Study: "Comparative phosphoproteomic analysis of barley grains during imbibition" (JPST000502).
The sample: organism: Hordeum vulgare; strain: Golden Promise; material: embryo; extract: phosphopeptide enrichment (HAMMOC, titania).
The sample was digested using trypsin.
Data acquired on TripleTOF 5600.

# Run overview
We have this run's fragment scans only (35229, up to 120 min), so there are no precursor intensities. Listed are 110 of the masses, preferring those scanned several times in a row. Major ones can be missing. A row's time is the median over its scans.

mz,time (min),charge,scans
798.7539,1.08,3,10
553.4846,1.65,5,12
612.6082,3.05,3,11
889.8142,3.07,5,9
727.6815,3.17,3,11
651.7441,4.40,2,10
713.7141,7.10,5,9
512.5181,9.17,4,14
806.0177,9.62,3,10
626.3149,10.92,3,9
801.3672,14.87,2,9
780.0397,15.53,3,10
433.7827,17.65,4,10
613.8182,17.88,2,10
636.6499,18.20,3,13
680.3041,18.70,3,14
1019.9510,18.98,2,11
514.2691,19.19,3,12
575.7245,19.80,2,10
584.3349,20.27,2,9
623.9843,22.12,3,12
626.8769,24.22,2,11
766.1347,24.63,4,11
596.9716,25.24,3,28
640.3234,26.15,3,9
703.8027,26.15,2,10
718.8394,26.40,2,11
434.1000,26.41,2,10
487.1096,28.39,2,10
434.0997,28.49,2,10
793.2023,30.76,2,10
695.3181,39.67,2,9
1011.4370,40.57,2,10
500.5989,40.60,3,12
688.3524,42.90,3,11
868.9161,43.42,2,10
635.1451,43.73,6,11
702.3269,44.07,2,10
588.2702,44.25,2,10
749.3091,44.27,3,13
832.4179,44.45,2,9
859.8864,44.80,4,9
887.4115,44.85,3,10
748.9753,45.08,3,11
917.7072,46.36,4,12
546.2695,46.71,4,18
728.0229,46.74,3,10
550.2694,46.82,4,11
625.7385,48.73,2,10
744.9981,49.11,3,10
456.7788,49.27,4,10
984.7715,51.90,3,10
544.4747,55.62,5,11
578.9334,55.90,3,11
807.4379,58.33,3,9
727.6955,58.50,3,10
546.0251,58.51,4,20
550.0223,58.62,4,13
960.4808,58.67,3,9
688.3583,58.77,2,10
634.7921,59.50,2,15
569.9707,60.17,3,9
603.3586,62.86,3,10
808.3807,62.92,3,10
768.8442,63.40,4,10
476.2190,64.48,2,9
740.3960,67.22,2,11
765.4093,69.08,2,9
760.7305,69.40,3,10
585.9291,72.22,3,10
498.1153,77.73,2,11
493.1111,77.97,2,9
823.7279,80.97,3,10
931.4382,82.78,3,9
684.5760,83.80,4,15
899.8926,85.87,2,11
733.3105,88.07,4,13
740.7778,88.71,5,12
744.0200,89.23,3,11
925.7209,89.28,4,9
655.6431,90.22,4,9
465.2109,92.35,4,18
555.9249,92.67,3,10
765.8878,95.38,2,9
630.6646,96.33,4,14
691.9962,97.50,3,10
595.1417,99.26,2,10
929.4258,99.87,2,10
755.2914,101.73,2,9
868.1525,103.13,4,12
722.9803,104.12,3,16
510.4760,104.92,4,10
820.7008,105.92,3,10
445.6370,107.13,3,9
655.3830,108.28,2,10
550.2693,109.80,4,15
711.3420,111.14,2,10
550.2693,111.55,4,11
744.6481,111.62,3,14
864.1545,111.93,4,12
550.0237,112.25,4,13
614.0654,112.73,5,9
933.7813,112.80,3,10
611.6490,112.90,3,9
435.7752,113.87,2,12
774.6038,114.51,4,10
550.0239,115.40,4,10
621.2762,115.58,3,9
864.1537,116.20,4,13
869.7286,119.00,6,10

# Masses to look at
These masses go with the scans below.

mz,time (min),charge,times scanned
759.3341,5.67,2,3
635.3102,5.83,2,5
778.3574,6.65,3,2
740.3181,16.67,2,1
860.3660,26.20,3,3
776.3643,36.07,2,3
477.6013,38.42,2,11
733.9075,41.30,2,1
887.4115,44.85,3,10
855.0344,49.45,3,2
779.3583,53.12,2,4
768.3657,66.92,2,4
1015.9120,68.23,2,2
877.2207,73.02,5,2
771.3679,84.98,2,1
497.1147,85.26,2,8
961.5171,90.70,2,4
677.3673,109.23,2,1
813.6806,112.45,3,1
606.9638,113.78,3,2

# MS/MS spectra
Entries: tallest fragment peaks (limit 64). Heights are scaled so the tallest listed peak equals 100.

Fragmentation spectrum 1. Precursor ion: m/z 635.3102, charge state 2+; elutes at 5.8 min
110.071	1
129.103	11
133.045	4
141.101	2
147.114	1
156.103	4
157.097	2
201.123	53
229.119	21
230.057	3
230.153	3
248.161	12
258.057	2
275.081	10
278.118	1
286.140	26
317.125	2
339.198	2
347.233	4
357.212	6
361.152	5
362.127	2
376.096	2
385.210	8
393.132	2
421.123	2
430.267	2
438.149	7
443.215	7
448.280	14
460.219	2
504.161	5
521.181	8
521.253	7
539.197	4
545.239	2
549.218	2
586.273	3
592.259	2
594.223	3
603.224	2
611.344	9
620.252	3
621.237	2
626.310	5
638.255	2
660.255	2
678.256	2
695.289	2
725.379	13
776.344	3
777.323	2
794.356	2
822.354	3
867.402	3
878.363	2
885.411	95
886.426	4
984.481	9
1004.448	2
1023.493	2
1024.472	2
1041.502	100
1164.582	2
Candidate: DIGVC(cam)NYTVTK (confidence 99%)
Assignments:
129.103  y1-H2O
133.045  imm C(cam)
147.114  y1
157.097  int(GV)
201.123  a2
229.119  b2
230.153  y2-H2O
248.161  y2
275.081  int(C(cam)N)
286.140  b3
347.233  y3
357.212  a4
385.210  b4
430.267  y4-H2O
438.149  int(C(cam)NY)
443.215  y7++
448.280  y4
521.253  y9++
539.197  int(C(cam)NYT)
545.239  b5
611.344  y5
626.310  parent-H2O++
725.379  y6
794.356  a7
822.354  b7
867.402  y7-H2O
885.411  y7
984.481  y8
1004.448  b9-H2O
1023.493  y9-H2O
1024.472  y9-NH3
1041.502  y9

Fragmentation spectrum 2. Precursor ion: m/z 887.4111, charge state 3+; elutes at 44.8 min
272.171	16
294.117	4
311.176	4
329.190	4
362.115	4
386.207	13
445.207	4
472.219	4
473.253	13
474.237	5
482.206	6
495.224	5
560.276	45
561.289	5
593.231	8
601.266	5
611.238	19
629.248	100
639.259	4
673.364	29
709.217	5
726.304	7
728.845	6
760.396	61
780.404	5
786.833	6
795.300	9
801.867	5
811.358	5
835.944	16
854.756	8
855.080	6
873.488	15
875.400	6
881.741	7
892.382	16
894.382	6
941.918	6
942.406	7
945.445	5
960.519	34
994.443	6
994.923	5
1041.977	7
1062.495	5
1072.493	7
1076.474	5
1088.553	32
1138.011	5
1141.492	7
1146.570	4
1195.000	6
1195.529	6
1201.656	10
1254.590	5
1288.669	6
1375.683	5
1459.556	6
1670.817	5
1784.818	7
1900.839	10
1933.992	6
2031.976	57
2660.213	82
Candidate: HSSSTEPPS(ph)PPTSSLQSLSISSNPR (confidence 98%)
Assignments:
272.171  y2
294.117  b3-H2O
473.253  y4
482.206  b5-H2O
495.224  b10-H3PO4++
560.276  y5
611.238  b6-H2O
629.248  b6
673.364  y6
726.304  b7
760.396  y7
786.833  b15++
801.867  b16-H3PO4++
835.944  y16++
854.756  parent-H3PO4+++
873.488  y8
881.741  parent-NH3+++
892.382  b9-H3PO4
894.382  b17++
941.918  b18-H2O++
942.406  b18-NH3++
945.445  b19-H3PO4++
960.519  y9
994.443  b19++
1041.977  b20-H2O++
1072.493  y20-NH3++
1088.553  y10
1138.011  b22++
1201.656  y11
1288.669  y12
1459.556  b14
1900.839  b18
1933.992  y19-H3PO4
2031.976  y19
2660.213  parent

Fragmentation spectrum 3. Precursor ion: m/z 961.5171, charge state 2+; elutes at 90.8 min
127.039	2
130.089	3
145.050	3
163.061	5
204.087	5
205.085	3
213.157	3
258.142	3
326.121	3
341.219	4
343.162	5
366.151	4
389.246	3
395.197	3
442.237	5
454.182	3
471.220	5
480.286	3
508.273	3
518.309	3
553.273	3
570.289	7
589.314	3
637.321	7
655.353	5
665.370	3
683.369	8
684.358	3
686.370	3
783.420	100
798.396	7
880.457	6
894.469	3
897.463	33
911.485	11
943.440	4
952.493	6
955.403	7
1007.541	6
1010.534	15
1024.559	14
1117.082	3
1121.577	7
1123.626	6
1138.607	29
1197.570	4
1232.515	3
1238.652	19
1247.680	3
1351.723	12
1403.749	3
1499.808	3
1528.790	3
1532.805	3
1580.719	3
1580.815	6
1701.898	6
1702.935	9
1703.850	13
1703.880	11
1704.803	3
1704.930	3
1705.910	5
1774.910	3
Candidate: VLQNDIDLLNPPAELEK picked at isotope +1 (confidence 90%)
Assignments:
213.157  b2
258.142  y2-H2O
341.219  b3
343.162  int(NDI)
389.246  y3
471.220  int(LQND)
508.273  int(PPAEL)
553.273  b5-NH3
570.289  b5
589.314  y5
637.321  int(PPAELE)
665.370  b6-H2O
683.369  b6
686.370  y6
783.420  y7
798.396  b7
880.457  y8-NH3
894.469  b8-NH3
897.463  y8
911.485  b8
952.493  parent-NH3++
1007.541  b9-NH3
1010.534  y9
1024.559  b9
1121.577  b10-NH3
1123.626  y10
1138.607  b10
1238.652  y11
1351.723  y12
1403.749  b13
1532.805  b14
1580.815  y14
1774.910  b16

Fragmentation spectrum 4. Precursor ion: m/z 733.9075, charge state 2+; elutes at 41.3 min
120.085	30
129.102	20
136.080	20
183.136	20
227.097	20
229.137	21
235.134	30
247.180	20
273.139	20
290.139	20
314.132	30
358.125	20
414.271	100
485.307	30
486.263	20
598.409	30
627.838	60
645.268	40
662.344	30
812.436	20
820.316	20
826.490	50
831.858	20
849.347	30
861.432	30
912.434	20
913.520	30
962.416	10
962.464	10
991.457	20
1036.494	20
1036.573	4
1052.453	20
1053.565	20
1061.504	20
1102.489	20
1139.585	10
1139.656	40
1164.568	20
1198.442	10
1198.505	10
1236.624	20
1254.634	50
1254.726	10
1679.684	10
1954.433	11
Candidate: IVDPESEVLAPAVK (confidence 90%)
Assignments:
129.102  y1-H2O
314.132  int(PES)
414.271  y4
485.307  y5
627.838  y12++
826.490  y8
913.520  y9
1053.565  b10
1236.624  y12-H2O
1254.634  y12

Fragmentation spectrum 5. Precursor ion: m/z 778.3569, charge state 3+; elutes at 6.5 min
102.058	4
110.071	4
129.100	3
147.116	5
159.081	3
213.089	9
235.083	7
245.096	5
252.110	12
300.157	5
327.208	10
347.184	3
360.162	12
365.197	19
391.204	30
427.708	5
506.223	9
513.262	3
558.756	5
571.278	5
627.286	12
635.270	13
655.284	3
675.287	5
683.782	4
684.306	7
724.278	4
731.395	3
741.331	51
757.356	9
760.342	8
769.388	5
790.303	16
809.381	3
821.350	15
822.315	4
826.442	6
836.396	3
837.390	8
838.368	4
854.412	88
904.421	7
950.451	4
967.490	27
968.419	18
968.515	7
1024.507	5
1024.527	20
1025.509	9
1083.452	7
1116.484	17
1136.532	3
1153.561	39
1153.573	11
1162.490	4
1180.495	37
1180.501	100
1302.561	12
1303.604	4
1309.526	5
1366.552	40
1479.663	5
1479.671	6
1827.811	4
Candidate: NHLFDNILGEPDFWEDPM(ox)K (confidence 99%)
Assignments:
110.071  imm H
129.100  y1-H2O
235.083  b2-NH3
245.096  int(PM(ox))
252.110  b2
300.157  int(LGE)
347.184  b3-H2O
365.197  b3
391.204  y3
427.708  b7++
506.223  y4
627.286  b5
635.270  y5
655.284  y10++
683.782  y11++
741.331  b6
757.356  y6-CH4SO
790.303  int(PDFWED)
821.350  y6
836.396  b7-H2O
837.390  b7-NH3
854.412  b7
904.421  y7-CH4SO
967.490  b8
968.419  y7
1024.527  b9
1083.452  y8
1136.532  b10-NH3
1153.561  b10
1162.490  y9-H2O
1180.495  y9
1302.561  y11-CH4SO
1309.526  y10
1366.552  y11
1479.663  y12
1827.811  b15

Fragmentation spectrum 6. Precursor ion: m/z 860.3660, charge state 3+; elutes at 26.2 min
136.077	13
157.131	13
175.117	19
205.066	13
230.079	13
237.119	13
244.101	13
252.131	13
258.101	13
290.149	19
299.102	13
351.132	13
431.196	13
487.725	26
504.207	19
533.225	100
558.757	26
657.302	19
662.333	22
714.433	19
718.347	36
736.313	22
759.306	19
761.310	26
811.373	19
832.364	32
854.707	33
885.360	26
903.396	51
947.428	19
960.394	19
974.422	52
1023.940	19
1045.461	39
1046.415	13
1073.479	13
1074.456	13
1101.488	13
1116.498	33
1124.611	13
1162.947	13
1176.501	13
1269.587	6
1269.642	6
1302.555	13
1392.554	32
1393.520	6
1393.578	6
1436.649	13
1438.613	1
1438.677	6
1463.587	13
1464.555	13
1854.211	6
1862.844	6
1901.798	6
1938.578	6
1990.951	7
Candidate: M(ox)GLGEAADAAAAAADNSENDGKPSENS (confidence 90%)
Assignments:
205.066  b2
230.079  int(DN)
290.149  a3
504.207  b5
533.225  y5
718.347  y7
759.306  y15-NH3++
761.310  b8
832.364  b9
885.360  b10-H2O
903.396  b10
974.422  b11
1023.940  b22++
1045.461  b12
1116.498  b13
1302.555  b15
1392.554  y13
1463.587  y14

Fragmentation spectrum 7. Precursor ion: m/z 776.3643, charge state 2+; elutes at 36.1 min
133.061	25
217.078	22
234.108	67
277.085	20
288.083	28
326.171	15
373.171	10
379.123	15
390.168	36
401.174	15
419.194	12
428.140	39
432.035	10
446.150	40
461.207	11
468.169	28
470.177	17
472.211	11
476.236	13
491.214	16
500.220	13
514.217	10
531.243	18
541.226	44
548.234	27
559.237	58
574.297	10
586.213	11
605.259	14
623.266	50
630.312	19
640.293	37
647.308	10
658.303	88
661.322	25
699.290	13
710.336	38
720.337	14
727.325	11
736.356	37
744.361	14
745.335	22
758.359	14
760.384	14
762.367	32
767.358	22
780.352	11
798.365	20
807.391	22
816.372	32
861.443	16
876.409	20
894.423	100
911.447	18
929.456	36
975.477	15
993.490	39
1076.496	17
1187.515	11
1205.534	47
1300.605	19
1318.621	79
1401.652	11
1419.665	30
Candidate: SADGDIVSAIM(ox)ELTN (confidence 99%)
Assignments:
133.061  y1
234.108  y2
277.085  int(M(ox)E)
288.083  int(DGD)
390.168  int(IM(ox)E)
419.194  int(SAIM(ox))
428.140  b5-H2O
446.150  b5
461.207  int(AIM(ox)E)
476.236  y4
491.214  int(M(ox)ELT)
531.243  a6
541.226  b6-H2O
559.237  b6
605.259  y5-H2O
623.266  y5
630.312  a7
640.293  b7-H2O
658.303  b7
727.325  b8-H2O
736.356  y6
744.361  parent-CH4SO++
745.335  b8
767.358  parent-H2O++
798.365  b9-H2O
807.391  y7
816.372  b9
876.409  y8-H2O
894.423  y8
911.447  b10-H2O
929.456  b10
975.477  y9-H2O
993.490  y9
1076.496  b11
1187.515  b12-H2O
1205.534  b12
1300.605  b13-H2O
1318.621  b13
1401.652  b14-H2O
1419.665  b14

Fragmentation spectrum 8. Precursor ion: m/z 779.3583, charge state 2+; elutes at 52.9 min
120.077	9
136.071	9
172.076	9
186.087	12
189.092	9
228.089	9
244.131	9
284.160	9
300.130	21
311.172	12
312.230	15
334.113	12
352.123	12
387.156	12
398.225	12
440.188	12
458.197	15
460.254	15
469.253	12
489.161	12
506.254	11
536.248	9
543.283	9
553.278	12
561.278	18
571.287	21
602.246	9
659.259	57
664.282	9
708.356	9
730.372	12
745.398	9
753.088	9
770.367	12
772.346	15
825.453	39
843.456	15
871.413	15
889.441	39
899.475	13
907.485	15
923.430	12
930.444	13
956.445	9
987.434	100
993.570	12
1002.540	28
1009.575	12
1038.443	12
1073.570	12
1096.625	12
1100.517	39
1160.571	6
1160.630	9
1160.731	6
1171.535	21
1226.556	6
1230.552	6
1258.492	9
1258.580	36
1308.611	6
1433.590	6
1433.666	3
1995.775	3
Candidate: GGGQSALGSALGLM(ox)S(ph)R (confidence 99%)
Assignments:
186.087  int(GQ)
300.130  b4
387.156  b5
440.188  b6-H2O
458.197  b6
489.161  y3
553.278  b7-H2O
561.278  y5-H3PO4
571.287  b7
602.246  y4
659.259  y5
730.372  parent-H3PO4++
745.398  y7-H3PO4
770.367  parent-H2O++
772.346  y6
889.441  y9-H3PO4
899.475  b11
923.430  y9-CH4SO
987.434  y9
1002.540  y10-H3PO4
1073.570  y11-H3PO4
1100.517  y10
1160.630  y12-H3PO4
1171.535  y11
1258.580  y12

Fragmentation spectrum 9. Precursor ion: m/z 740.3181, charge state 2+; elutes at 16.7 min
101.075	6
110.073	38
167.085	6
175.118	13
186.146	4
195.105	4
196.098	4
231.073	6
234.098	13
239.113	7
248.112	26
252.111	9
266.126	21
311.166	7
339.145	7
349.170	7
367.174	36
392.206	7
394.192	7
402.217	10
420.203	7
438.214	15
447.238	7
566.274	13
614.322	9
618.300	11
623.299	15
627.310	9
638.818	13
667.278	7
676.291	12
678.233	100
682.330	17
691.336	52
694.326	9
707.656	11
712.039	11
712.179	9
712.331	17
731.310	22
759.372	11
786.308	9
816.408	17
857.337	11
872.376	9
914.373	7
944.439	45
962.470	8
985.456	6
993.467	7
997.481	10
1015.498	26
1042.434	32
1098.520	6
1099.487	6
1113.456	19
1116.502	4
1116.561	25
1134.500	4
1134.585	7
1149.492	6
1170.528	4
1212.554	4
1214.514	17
Candidate: AGHTAGAGAGAGTRAS(ph)S (confidence 80%) or AGHTAGAGAGAGT(ph)RASS (confidence 15%)
The peaks do not settle the modification site.
Assignments (first sequence):
110.073  imm H
239.113  int(HT)
248.112  b3-H2O
266.126  b3
367.174  b4
402.217  y4-H3PO4
420.203  b5-H2O
438.214  b5
566.274  b7
623.299  b8
627.310  y15-H3PO4++
638.818  b16-H3PO4++
667.278  y15-H2O++
676.291  y15++
691.336  parent-H3PO4++
694.326  b9
731.310  parent-H2O++
759.372  y9-H3PO4
786.308  y8
816.408  y10-H3PO4
857.337  y9
914.373  y10
944.439  y12-H3PO4
1015.498  y13-H3PO4
1042.434  y12
1113.456  y13
1116.561  y14-H3PO4
1214.514  y14

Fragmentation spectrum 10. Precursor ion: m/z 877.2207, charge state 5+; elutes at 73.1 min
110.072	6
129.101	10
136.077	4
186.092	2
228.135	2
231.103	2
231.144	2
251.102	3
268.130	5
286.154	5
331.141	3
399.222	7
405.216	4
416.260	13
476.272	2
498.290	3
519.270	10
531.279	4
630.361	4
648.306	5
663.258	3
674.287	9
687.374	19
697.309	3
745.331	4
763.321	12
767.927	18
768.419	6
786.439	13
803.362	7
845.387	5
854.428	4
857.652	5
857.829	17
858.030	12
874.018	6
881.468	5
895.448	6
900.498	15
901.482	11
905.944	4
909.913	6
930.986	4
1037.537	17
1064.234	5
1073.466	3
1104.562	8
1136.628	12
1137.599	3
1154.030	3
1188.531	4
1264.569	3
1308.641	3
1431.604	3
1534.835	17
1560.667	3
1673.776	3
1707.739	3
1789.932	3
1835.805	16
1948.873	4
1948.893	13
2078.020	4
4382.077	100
Candidate: KFEGADDERDTQNVTEIKPSYAAS(ph)DPSTLVHNVGVDLQR (confidence 85%) or KFEGADDERDTQNVTEIKPS(ph)YAASDPSTLVHNVGVDLQR (confidence 10%)
The peaks do not settle the modification site.
Assignments (first sequence):
110.072  imm H
136.077  imm Y
251.102  int(SY)
286.154  y2-NH3
399.222  int(PSTL)
405.216  b3
416.260  y3
498.290  int(PSTLV)
519.270  y9++
531.279  y4
630.361  y5
648.306  b6
687.374  y6
763.321  b7
767.927  y14++
786.439  y7
803.362  b14++
845.387  b15-NH3++
895.448  y17-H3PO4++
900.498  y8
930.986  y18-H3PO4++
1037.537  y9
1104.562  y21-H3PO4++
1136.628  y10
1264.569  b11
1534.835  y14
1789.932  y17-H3PO4
1835.805  b16
1948.893  b17
4382.077  parent

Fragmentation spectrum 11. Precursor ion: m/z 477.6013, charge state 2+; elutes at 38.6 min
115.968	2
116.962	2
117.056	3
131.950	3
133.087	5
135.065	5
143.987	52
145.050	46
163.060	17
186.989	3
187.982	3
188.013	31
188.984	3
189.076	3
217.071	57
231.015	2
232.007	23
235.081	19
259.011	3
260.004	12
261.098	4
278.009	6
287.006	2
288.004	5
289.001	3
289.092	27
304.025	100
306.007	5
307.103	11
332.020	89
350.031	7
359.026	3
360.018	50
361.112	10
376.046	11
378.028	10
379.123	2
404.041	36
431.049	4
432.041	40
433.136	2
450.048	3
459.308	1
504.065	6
Candidate: unidentified

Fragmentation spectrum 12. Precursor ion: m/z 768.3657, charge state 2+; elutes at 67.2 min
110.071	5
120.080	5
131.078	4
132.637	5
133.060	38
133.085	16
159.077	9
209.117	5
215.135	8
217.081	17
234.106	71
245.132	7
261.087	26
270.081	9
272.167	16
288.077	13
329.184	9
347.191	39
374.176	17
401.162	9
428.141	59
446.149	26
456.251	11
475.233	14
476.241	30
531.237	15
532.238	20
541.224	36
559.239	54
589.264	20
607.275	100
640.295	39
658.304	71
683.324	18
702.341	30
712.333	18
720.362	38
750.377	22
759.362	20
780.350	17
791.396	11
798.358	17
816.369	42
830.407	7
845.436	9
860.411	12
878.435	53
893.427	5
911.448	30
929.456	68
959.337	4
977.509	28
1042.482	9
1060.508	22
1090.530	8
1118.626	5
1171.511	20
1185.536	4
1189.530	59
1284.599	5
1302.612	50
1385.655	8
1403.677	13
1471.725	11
Relative to scan 7, the neutral mass is about 16.00 Da lighter. The peaks in common include that scan's b5, b6, b7, b9, b10, y1, y2 and y4. Moved by the same mass: that scan's b11 to 1060.508, b12 to 1189.530, b13 to 1302.612, b14 to 1403.677, y5 to 607.275.
Candidate: SADGDIVSAIMELTN (confidence 99%)
Assignments:
133.060  y1
159.077  b2
217.081  y2-NH3
234.106  y2
245.132  int(IM)
329.184  y3-H2O
347.191  y3
374.176  int(IME)
428.141  b5-H2O
446.149  b5
476.241  y4
531.237  a6
541.224  b6-H2O
559.239  b6
589.264  y5-H2O
607.275  y5
640.295  b7-H2O
658.304  b7
702.341  y6-H2O
720.362  y6
759.362  parent-H2O++
791.396  y7
798.358  b9-H2O
816.369  b9
860.411  y8-H2O
878.435  y8
911.448  b10-H2O
929.456  b10
977.509  y9
1042.482  b11-H2O
1060.508  b11
1171.511  b12-H2O
1189.530  b12
1284.599  b13-H2O
1302.612  b13
1385.655  b14-H2O
1403.677  b14

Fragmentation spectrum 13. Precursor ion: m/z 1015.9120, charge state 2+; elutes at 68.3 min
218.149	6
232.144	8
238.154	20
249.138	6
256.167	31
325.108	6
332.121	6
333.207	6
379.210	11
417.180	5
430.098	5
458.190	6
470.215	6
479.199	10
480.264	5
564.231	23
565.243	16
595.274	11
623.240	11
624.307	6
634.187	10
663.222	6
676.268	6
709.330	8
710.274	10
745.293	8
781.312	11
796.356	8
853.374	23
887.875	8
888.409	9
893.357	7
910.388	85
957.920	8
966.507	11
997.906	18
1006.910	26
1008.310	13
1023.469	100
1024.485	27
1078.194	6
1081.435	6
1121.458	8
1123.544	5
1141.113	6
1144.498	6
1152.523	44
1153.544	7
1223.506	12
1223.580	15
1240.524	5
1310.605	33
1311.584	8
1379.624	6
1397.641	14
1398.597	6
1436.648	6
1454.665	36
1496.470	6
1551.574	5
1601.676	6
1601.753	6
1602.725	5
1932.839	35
Candidate: FDS(ph)FGSSAELGGSNDTFGR (confidence 99%)
Assignments:
232.144  y2
332.121  b3-H3PO4
379.210  y3
430.098  b3
479.199  b4-H3PO4
480.264  y4
595.274  y5
623.240  b6-H3PO4
634.187  b5
709.330  y6
710.274  b7-H3PO4
781.312  b8-H3PO4
796.356  y7
853.374  y8
893.357  y9-NH3
910.388  y9
1006.910  parent-H2O++
1023.469  y10
1152.523  y11
1223.580  y12
1310.605  y13
1379.624  y14-H2O
1397.641  y14
1436.648  y15-H2O
1454.665  y15
1551.574  b15

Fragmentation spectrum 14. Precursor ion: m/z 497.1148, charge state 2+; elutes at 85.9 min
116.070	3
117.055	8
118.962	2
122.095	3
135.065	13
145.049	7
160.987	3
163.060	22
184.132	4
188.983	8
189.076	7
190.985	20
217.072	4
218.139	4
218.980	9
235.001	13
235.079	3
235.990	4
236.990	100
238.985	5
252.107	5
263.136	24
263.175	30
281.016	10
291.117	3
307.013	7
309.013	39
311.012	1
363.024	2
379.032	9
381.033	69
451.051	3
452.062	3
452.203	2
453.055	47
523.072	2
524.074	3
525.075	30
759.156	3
Candidate: not identified

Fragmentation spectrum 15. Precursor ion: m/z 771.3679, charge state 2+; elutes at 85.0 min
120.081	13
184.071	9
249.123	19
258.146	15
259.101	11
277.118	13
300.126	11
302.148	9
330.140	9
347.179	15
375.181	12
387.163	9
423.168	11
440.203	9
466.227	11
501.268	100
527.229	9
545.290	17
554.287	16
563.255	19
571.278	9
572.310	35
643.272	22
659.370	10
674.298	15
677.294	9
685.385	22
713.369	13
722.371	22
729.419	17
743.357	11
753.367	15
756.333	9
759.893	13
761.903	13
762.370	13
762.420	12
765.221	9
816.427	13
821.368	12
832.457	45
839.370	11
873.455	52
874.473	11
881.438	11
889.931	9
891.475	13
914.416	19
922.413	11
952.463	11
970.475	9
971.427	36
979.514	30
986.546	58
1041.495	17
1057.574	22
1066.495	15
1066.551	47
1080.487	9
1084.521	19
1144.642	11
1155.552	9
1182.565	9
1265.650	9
Relative to scan 8, this peptide measures about 15.98 Da lighter. Recurring here: scan 8's b4, b5 and b7. Shifted by that mass: that scan's y5 to 643.272, y10 to 1084.521, y11 to 1155.552.
Candidate: GGGQSALGSALGLMS(ph)R (confidence 90%)
Assignments:
300.126  b4
330.140  int(GGQS)
375.181  y3-H3PO4
387.163  b5
545.290  y5-H3PO4
571.278  b7
643.272  y5
722.371  parent-H3PO4++
729.419  y7-H3PO4
756.333  y6
762.370  parent-H2O++
816.427  y8-H3PO4
873.455  y9-H3PO4
881.438  b11-H2O
914.416  y8
971.427  y9
986.546  y10-H3PO4
1057.574  y11-H3PO4
1066.495  y10-H2O
1084.521  y10
1155.552  y11
1182.565  b14-H2O
Probably co-isolated: EFAQSFFLAPQEK [z=2] - b2 277.118, y4 501.268, y6 685.385, y7 832.457, y8 979.514, b9 1041.495, y9 1066.551, y11 1265.650

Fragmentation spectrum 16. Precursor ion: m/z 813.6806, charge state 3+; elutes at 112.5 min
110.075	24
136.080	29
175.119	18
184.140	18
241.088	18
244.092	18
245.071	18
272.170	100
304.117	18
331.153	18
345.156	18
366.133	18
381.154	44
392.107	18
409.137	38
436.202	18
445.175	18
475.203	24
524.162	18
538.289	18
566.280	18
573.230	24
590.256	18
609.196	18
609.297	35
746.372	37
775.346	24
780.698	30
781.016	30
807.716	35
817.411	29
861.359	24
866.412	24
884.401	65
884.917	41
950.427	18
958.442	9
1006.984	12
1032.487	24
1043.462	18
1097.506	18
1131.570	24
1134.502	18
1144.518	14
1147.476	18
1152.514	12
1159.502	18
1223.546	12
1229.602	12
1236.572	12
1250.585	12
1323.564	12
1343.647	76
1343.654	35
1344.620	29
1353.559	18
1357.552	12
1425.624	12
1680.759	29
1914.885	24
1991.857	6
Candidate: ANS(ph)GNFSSSYPDVNTAHAHEPR picked at isotope +1 (confidence 98%)
Assignments:
175.119  y1
272.170  y2
475.203  int(HAHE)
566.280  y10++
746.372  y6
780.698  parent-H3PO4+++
817.411  y7
884.401  y16++
1032.487  y9
1043.462  y19++
1131.570  y10
1343.647  y12
1680.759  y15
1914.885  y17

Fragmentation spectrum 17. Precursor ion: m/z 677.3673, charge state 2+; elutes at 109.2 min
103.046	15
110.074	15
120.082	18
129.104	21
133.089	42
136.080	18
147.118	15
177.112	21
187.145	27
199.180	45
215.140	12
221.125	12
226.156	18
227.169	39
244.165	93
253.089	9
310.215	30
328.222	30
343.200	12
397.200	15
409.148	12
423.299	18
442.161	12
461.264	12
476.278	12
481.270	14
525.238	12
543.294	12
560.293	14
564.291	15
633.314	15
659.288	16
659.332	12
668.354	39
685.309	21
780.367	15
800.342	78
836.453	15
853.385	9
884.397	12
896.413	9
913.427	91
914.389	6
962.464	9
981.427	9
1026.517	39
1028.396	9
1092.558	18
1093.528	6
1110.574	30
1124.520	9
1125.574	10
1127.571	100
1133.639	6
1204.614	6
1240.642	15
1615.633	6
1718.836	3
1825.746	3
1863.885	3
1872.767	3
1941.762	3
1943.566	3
Candidate: LLTLLDYYDPK (confidence 99%)
Assignments:
187.145  int(LT-CO)
199.180  a2
215.140  int(LT)
226.156  y2-H2O
244.165  y2
310.215  b3-H2O
328.222  b3
423.299  b4-H2O
442.161  int(DYY)
564.291  y9++
668.354  parent-H2O++
685.309  y5
800.342  y6
896.413  y7-NH3
913.427  y7
1026.517  y8
1092.558  b9-H2O
1110.574  b9
1127.571  y9
1240.642  y10

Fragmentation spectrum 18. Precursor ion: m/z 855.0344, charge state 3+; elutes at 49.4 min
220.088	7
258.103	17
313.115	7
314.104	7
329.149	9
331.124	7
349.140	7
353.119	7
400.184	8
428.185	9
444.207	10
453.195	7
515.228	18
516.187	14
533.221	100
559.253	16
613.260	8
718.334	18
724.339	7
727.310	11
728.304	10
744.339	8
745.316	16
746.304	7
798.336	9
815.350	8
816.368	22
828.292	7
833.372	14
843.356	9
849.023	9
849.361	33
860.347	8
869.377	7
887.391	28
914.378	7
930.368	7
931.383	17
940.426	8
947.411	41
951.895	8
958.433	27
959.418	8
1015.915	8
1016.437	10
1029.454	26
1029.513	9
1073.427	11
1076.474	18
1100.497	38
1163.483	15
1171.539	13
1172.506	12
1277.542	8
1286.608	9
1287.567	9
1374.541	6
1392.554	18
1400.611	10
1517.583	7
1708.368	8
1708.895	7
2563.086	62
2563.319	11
Compared with scan 6, the neutral mass is about 15.99 Da lighter. Shared peaks include that scan's y5, y7 and y13. Moved by the same mass: that scan's b8 to 745.316, b9 to 816.368, b10 to 887.391, b11 to 958.433, b12 to 1029.454.
Candidate: MGLGEAADAAAAAADNSENDGKPSENS (confidence 99%)
Assignments:
331.124  y3-H2O
349.140  y3
516.187  y5-NH3
533.221  y5
559.253  b6
718.334  y7
727.310  b8-H2O
745.316  b8
798.336  b9-H2O
815.350  y8-H2O
816.368  b9
833.372  y8
849.023  parent-H2O+++
849.361  parent-NH3+++
869.377  b10-H2O
887.391  b10
930.368  y9-NH3
940.426  b11-H2O
947.411  y9
958.433  b11
1029.454  b12
1100.497  b13
1163.483  y11
1171.539  b14
1172.506  b25++
1277.542  y12
1374.541  y13-H2O
1392.554  y13
1400.611  b16
1517.583  y15-NH3
2563.086  parent

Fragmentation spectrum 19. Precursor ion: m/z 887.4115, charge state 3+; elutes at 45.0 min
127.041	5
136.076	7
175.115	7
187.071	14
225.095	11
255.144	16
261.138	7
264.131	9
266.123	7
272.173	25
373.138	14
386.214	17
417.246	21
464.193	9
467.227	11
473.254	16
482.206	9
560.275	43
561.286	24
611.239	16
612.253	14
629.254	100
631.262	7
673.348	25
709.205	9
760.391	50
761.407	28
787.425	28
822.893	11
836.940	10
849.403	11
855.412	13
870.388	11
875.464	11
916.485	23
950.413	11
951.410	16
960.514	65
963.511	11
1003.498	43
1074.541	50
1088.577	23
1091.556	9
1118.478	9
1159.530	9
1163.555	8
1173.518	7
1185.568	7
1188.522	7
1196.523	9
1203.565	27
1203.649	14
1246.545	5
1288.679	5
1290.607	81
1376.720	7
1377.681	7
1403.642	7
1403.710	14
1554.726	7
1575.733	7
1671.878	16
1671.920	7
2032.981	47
Same precursor as scan 2 and at about the same time. Shared peaks include that scan's b6, y2, y4, y5, y7, y9, y10 and y12.
Candidate: HSSSTEPPS(ph)PPTSSLQSLSISSNPR (confidence 85%)
Assignments:
225.095  b2
255.144  y2-NH3
272.173  y2
386.214  y3
473.254  y4
482.206  b5-H2O
560.275  y5
611.239  b6-H2O
629.254  b6
760.391  y7
787.425  y15++
960.514  y9
1088.577  y10
1288.679  y12

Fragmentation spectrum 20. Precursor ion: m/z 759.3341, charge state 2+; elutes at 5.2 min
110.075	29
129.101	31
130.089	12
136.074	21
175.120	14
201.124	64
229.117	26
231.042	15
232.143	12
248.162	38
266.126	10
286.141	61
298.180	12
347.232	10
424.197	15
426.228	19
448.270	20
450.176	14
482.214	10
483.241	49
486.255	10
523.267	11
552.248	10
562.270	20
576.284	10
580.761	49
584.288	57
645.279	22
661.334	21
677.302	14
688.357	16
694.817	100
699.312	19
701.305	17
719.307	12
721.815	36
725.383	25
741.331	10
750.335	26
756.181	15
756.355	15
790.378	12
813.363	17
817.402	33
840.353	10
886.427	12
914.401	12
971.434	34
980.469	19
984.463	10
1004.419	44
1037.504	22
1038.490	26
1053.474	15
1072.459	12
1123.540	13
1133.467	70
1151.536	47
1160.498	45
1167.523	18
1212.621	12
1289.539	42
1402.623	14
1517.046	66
Relative to scan 1, this peptide measures about 248.05 Da heavier. The peaks in common include that scan's b2, b3, y2, y3, y4 and y6. Shifted by that mass, divided by the ion's charge: scan 1's y7 to 1133.467, y9 to 1289.539, y9++ to 645.279.
Candidate: DIGVC(gsh)NYTVTK (confidence 90%)
Assignments:
129.101  y1-H2O
130.089  y1-NH3
136.074  imm Y
201.124  a2
229.117  b2
248.162  y2
286.141  b3
347.232  y3
448.270  y4
645.279  y9++
725.383  y6
750.335  parent-H2O++
1133.467  y7
1289.539  y9
1402.623  y10

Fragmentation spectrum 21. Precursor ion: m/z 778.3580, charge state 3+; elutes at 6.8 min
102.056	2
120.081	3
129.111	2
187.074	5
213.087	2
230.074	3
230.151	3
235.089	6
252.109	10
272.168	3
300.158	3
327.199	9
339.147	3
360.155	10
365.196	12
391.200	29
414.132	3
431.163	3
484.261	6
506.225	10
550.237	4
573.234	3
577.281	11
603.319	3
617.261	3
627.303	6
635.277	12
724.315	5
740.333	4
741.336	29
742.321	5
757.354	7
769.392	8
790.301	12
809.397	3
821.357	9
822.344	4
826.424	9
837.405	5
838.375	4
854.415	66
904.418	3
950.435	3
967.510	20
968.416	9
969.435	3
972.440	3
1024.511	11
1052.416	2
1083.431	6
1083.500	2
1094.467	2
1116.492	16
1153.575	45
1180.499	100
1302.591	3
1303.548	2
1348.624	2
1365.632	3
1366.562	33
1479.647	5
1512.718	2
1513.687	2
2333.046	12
Same precursor as scan 5 and at about the same time. Shared peaks include scan 5's y4, y5, y6, y7, y8, y9, y11 and y12.
Candidate: NHLFDNILGEPDFWEDPM(ox)K (confidence 99%)
Assignments:
102.056  imm E
120.081  imm F
213.087  int(PD)
230.151  y2-CH4SO
252.109  b2
300.158  int(LGE)
360.155  int(PDF)
365.196  b3
391.200  y3
484.261  b8++
506.225  y4
577.281  b10++
617.261  y5-H2O
635.277  y5
724.315  b6-NH3
740.333  y12++
741.336  b6
757.354  y6-CH4SO
790.301  int(PDFWED)
821.357  y6
826.424  a7
837.405  b7-NH3
854.415  b7
904.418  y7-CH4SO
967.510  b8
968.416  y7
1024.511  b9
1083.431  y8
1153.575  b10
1180.499  y9
1348.624  b12-NH3
1365.632  b12
1366.562  y11
1479.647  y12
1512.718  b13
2333.046  parent

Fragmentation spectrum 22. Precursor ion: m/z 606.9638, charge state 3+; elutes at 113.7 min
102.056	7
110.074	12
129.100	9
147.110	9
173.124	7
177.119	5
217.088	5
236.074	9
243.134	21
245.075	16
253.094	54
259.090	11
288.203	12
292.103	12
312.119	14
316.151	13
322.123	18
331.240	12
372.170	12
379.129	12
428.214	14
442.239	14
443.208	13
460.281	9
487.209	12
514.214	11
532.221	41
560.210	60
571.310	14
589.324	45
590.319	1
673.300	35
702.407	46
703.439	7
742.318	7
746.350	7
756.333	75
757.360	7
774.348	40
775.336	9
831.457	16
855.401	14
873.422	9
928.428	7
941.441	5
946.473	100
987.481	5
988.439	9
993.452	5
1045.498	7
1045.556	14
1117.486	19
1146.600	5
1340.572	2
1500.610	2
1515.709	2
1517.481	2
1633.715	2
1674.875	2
Candidate: DHSGYITVDELEEALK (confidence 99%)
Assignments:
102.056  imm E
110.074  imm H
243.134  int(EL)
253.094  b2
316.151  int(TVD)
322.123  b3-H2O
331.240  y3
379.129  b4-H2O
428.214  b8-H2O++
460.281  y4
487.209  int(DELE)
532.221  a5
560.210  b5
571.310  y5-H2O
589.324  y5
673.300  b6
702.407  y6
746.350  a7
756.333  b7-H2O
774.348  b7
831.457  y7
855.401  b8-H2O
873.422  b8
946.473  y8
988.439  b9
1045.556  y9
1117.486  b10
1146.600  y10

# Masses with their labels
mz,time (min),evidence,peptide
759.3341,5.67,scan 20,DIGVC(gsh)NYTVTK
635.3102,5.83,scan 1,DIGVC(cam)NYTVTK
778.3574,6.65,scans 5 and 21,NHLFDNILGEPDFWEDPM(ox)K
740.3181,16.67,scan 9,AGHTAGAGAGAGTRAS(ph)S (site uncertain)
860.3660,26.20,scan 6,M(ox)GLGEAADAAAAAADNSENDGKPSENS
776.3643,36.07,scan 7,SADGDIVSAIM(ox)ELTN
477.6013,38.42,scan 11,unknown
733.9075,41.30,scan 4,IVDPESEVLAPAVK
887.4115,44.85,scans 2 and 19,HSSSTEPPS(ph)PPTSSLQSLSISSNPR
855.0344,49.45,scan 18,MGLGEAADAAAAAADNSENDGKPSENS
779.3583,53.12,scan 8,GGGQSALGSALGLM(ox)S(ph)R
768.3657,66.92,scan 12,SADGDIVSAIMELTN
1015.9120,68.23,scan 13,FDS(ph)FGSSAELGGSNDTFGR
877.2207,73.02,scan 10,KFEGADDERDTQNVTEIKPSYAAS(ph)DPSTLVHNVGVDLQR (site uncertain)
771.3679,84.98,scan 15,GGGQSALGSALGLMS(ph)R
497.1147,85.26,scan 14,unknown
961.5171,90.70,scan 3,VLQNDIDLLNPPAELEK picked at isotope +1
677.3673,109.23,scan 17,LLTLLDYYDPK
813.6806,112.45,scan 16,ANS(ph)GNFSSSYPDVNTAHAHEPR picked at isotope +1
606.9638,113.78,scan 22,DHSGYITVDELEEALK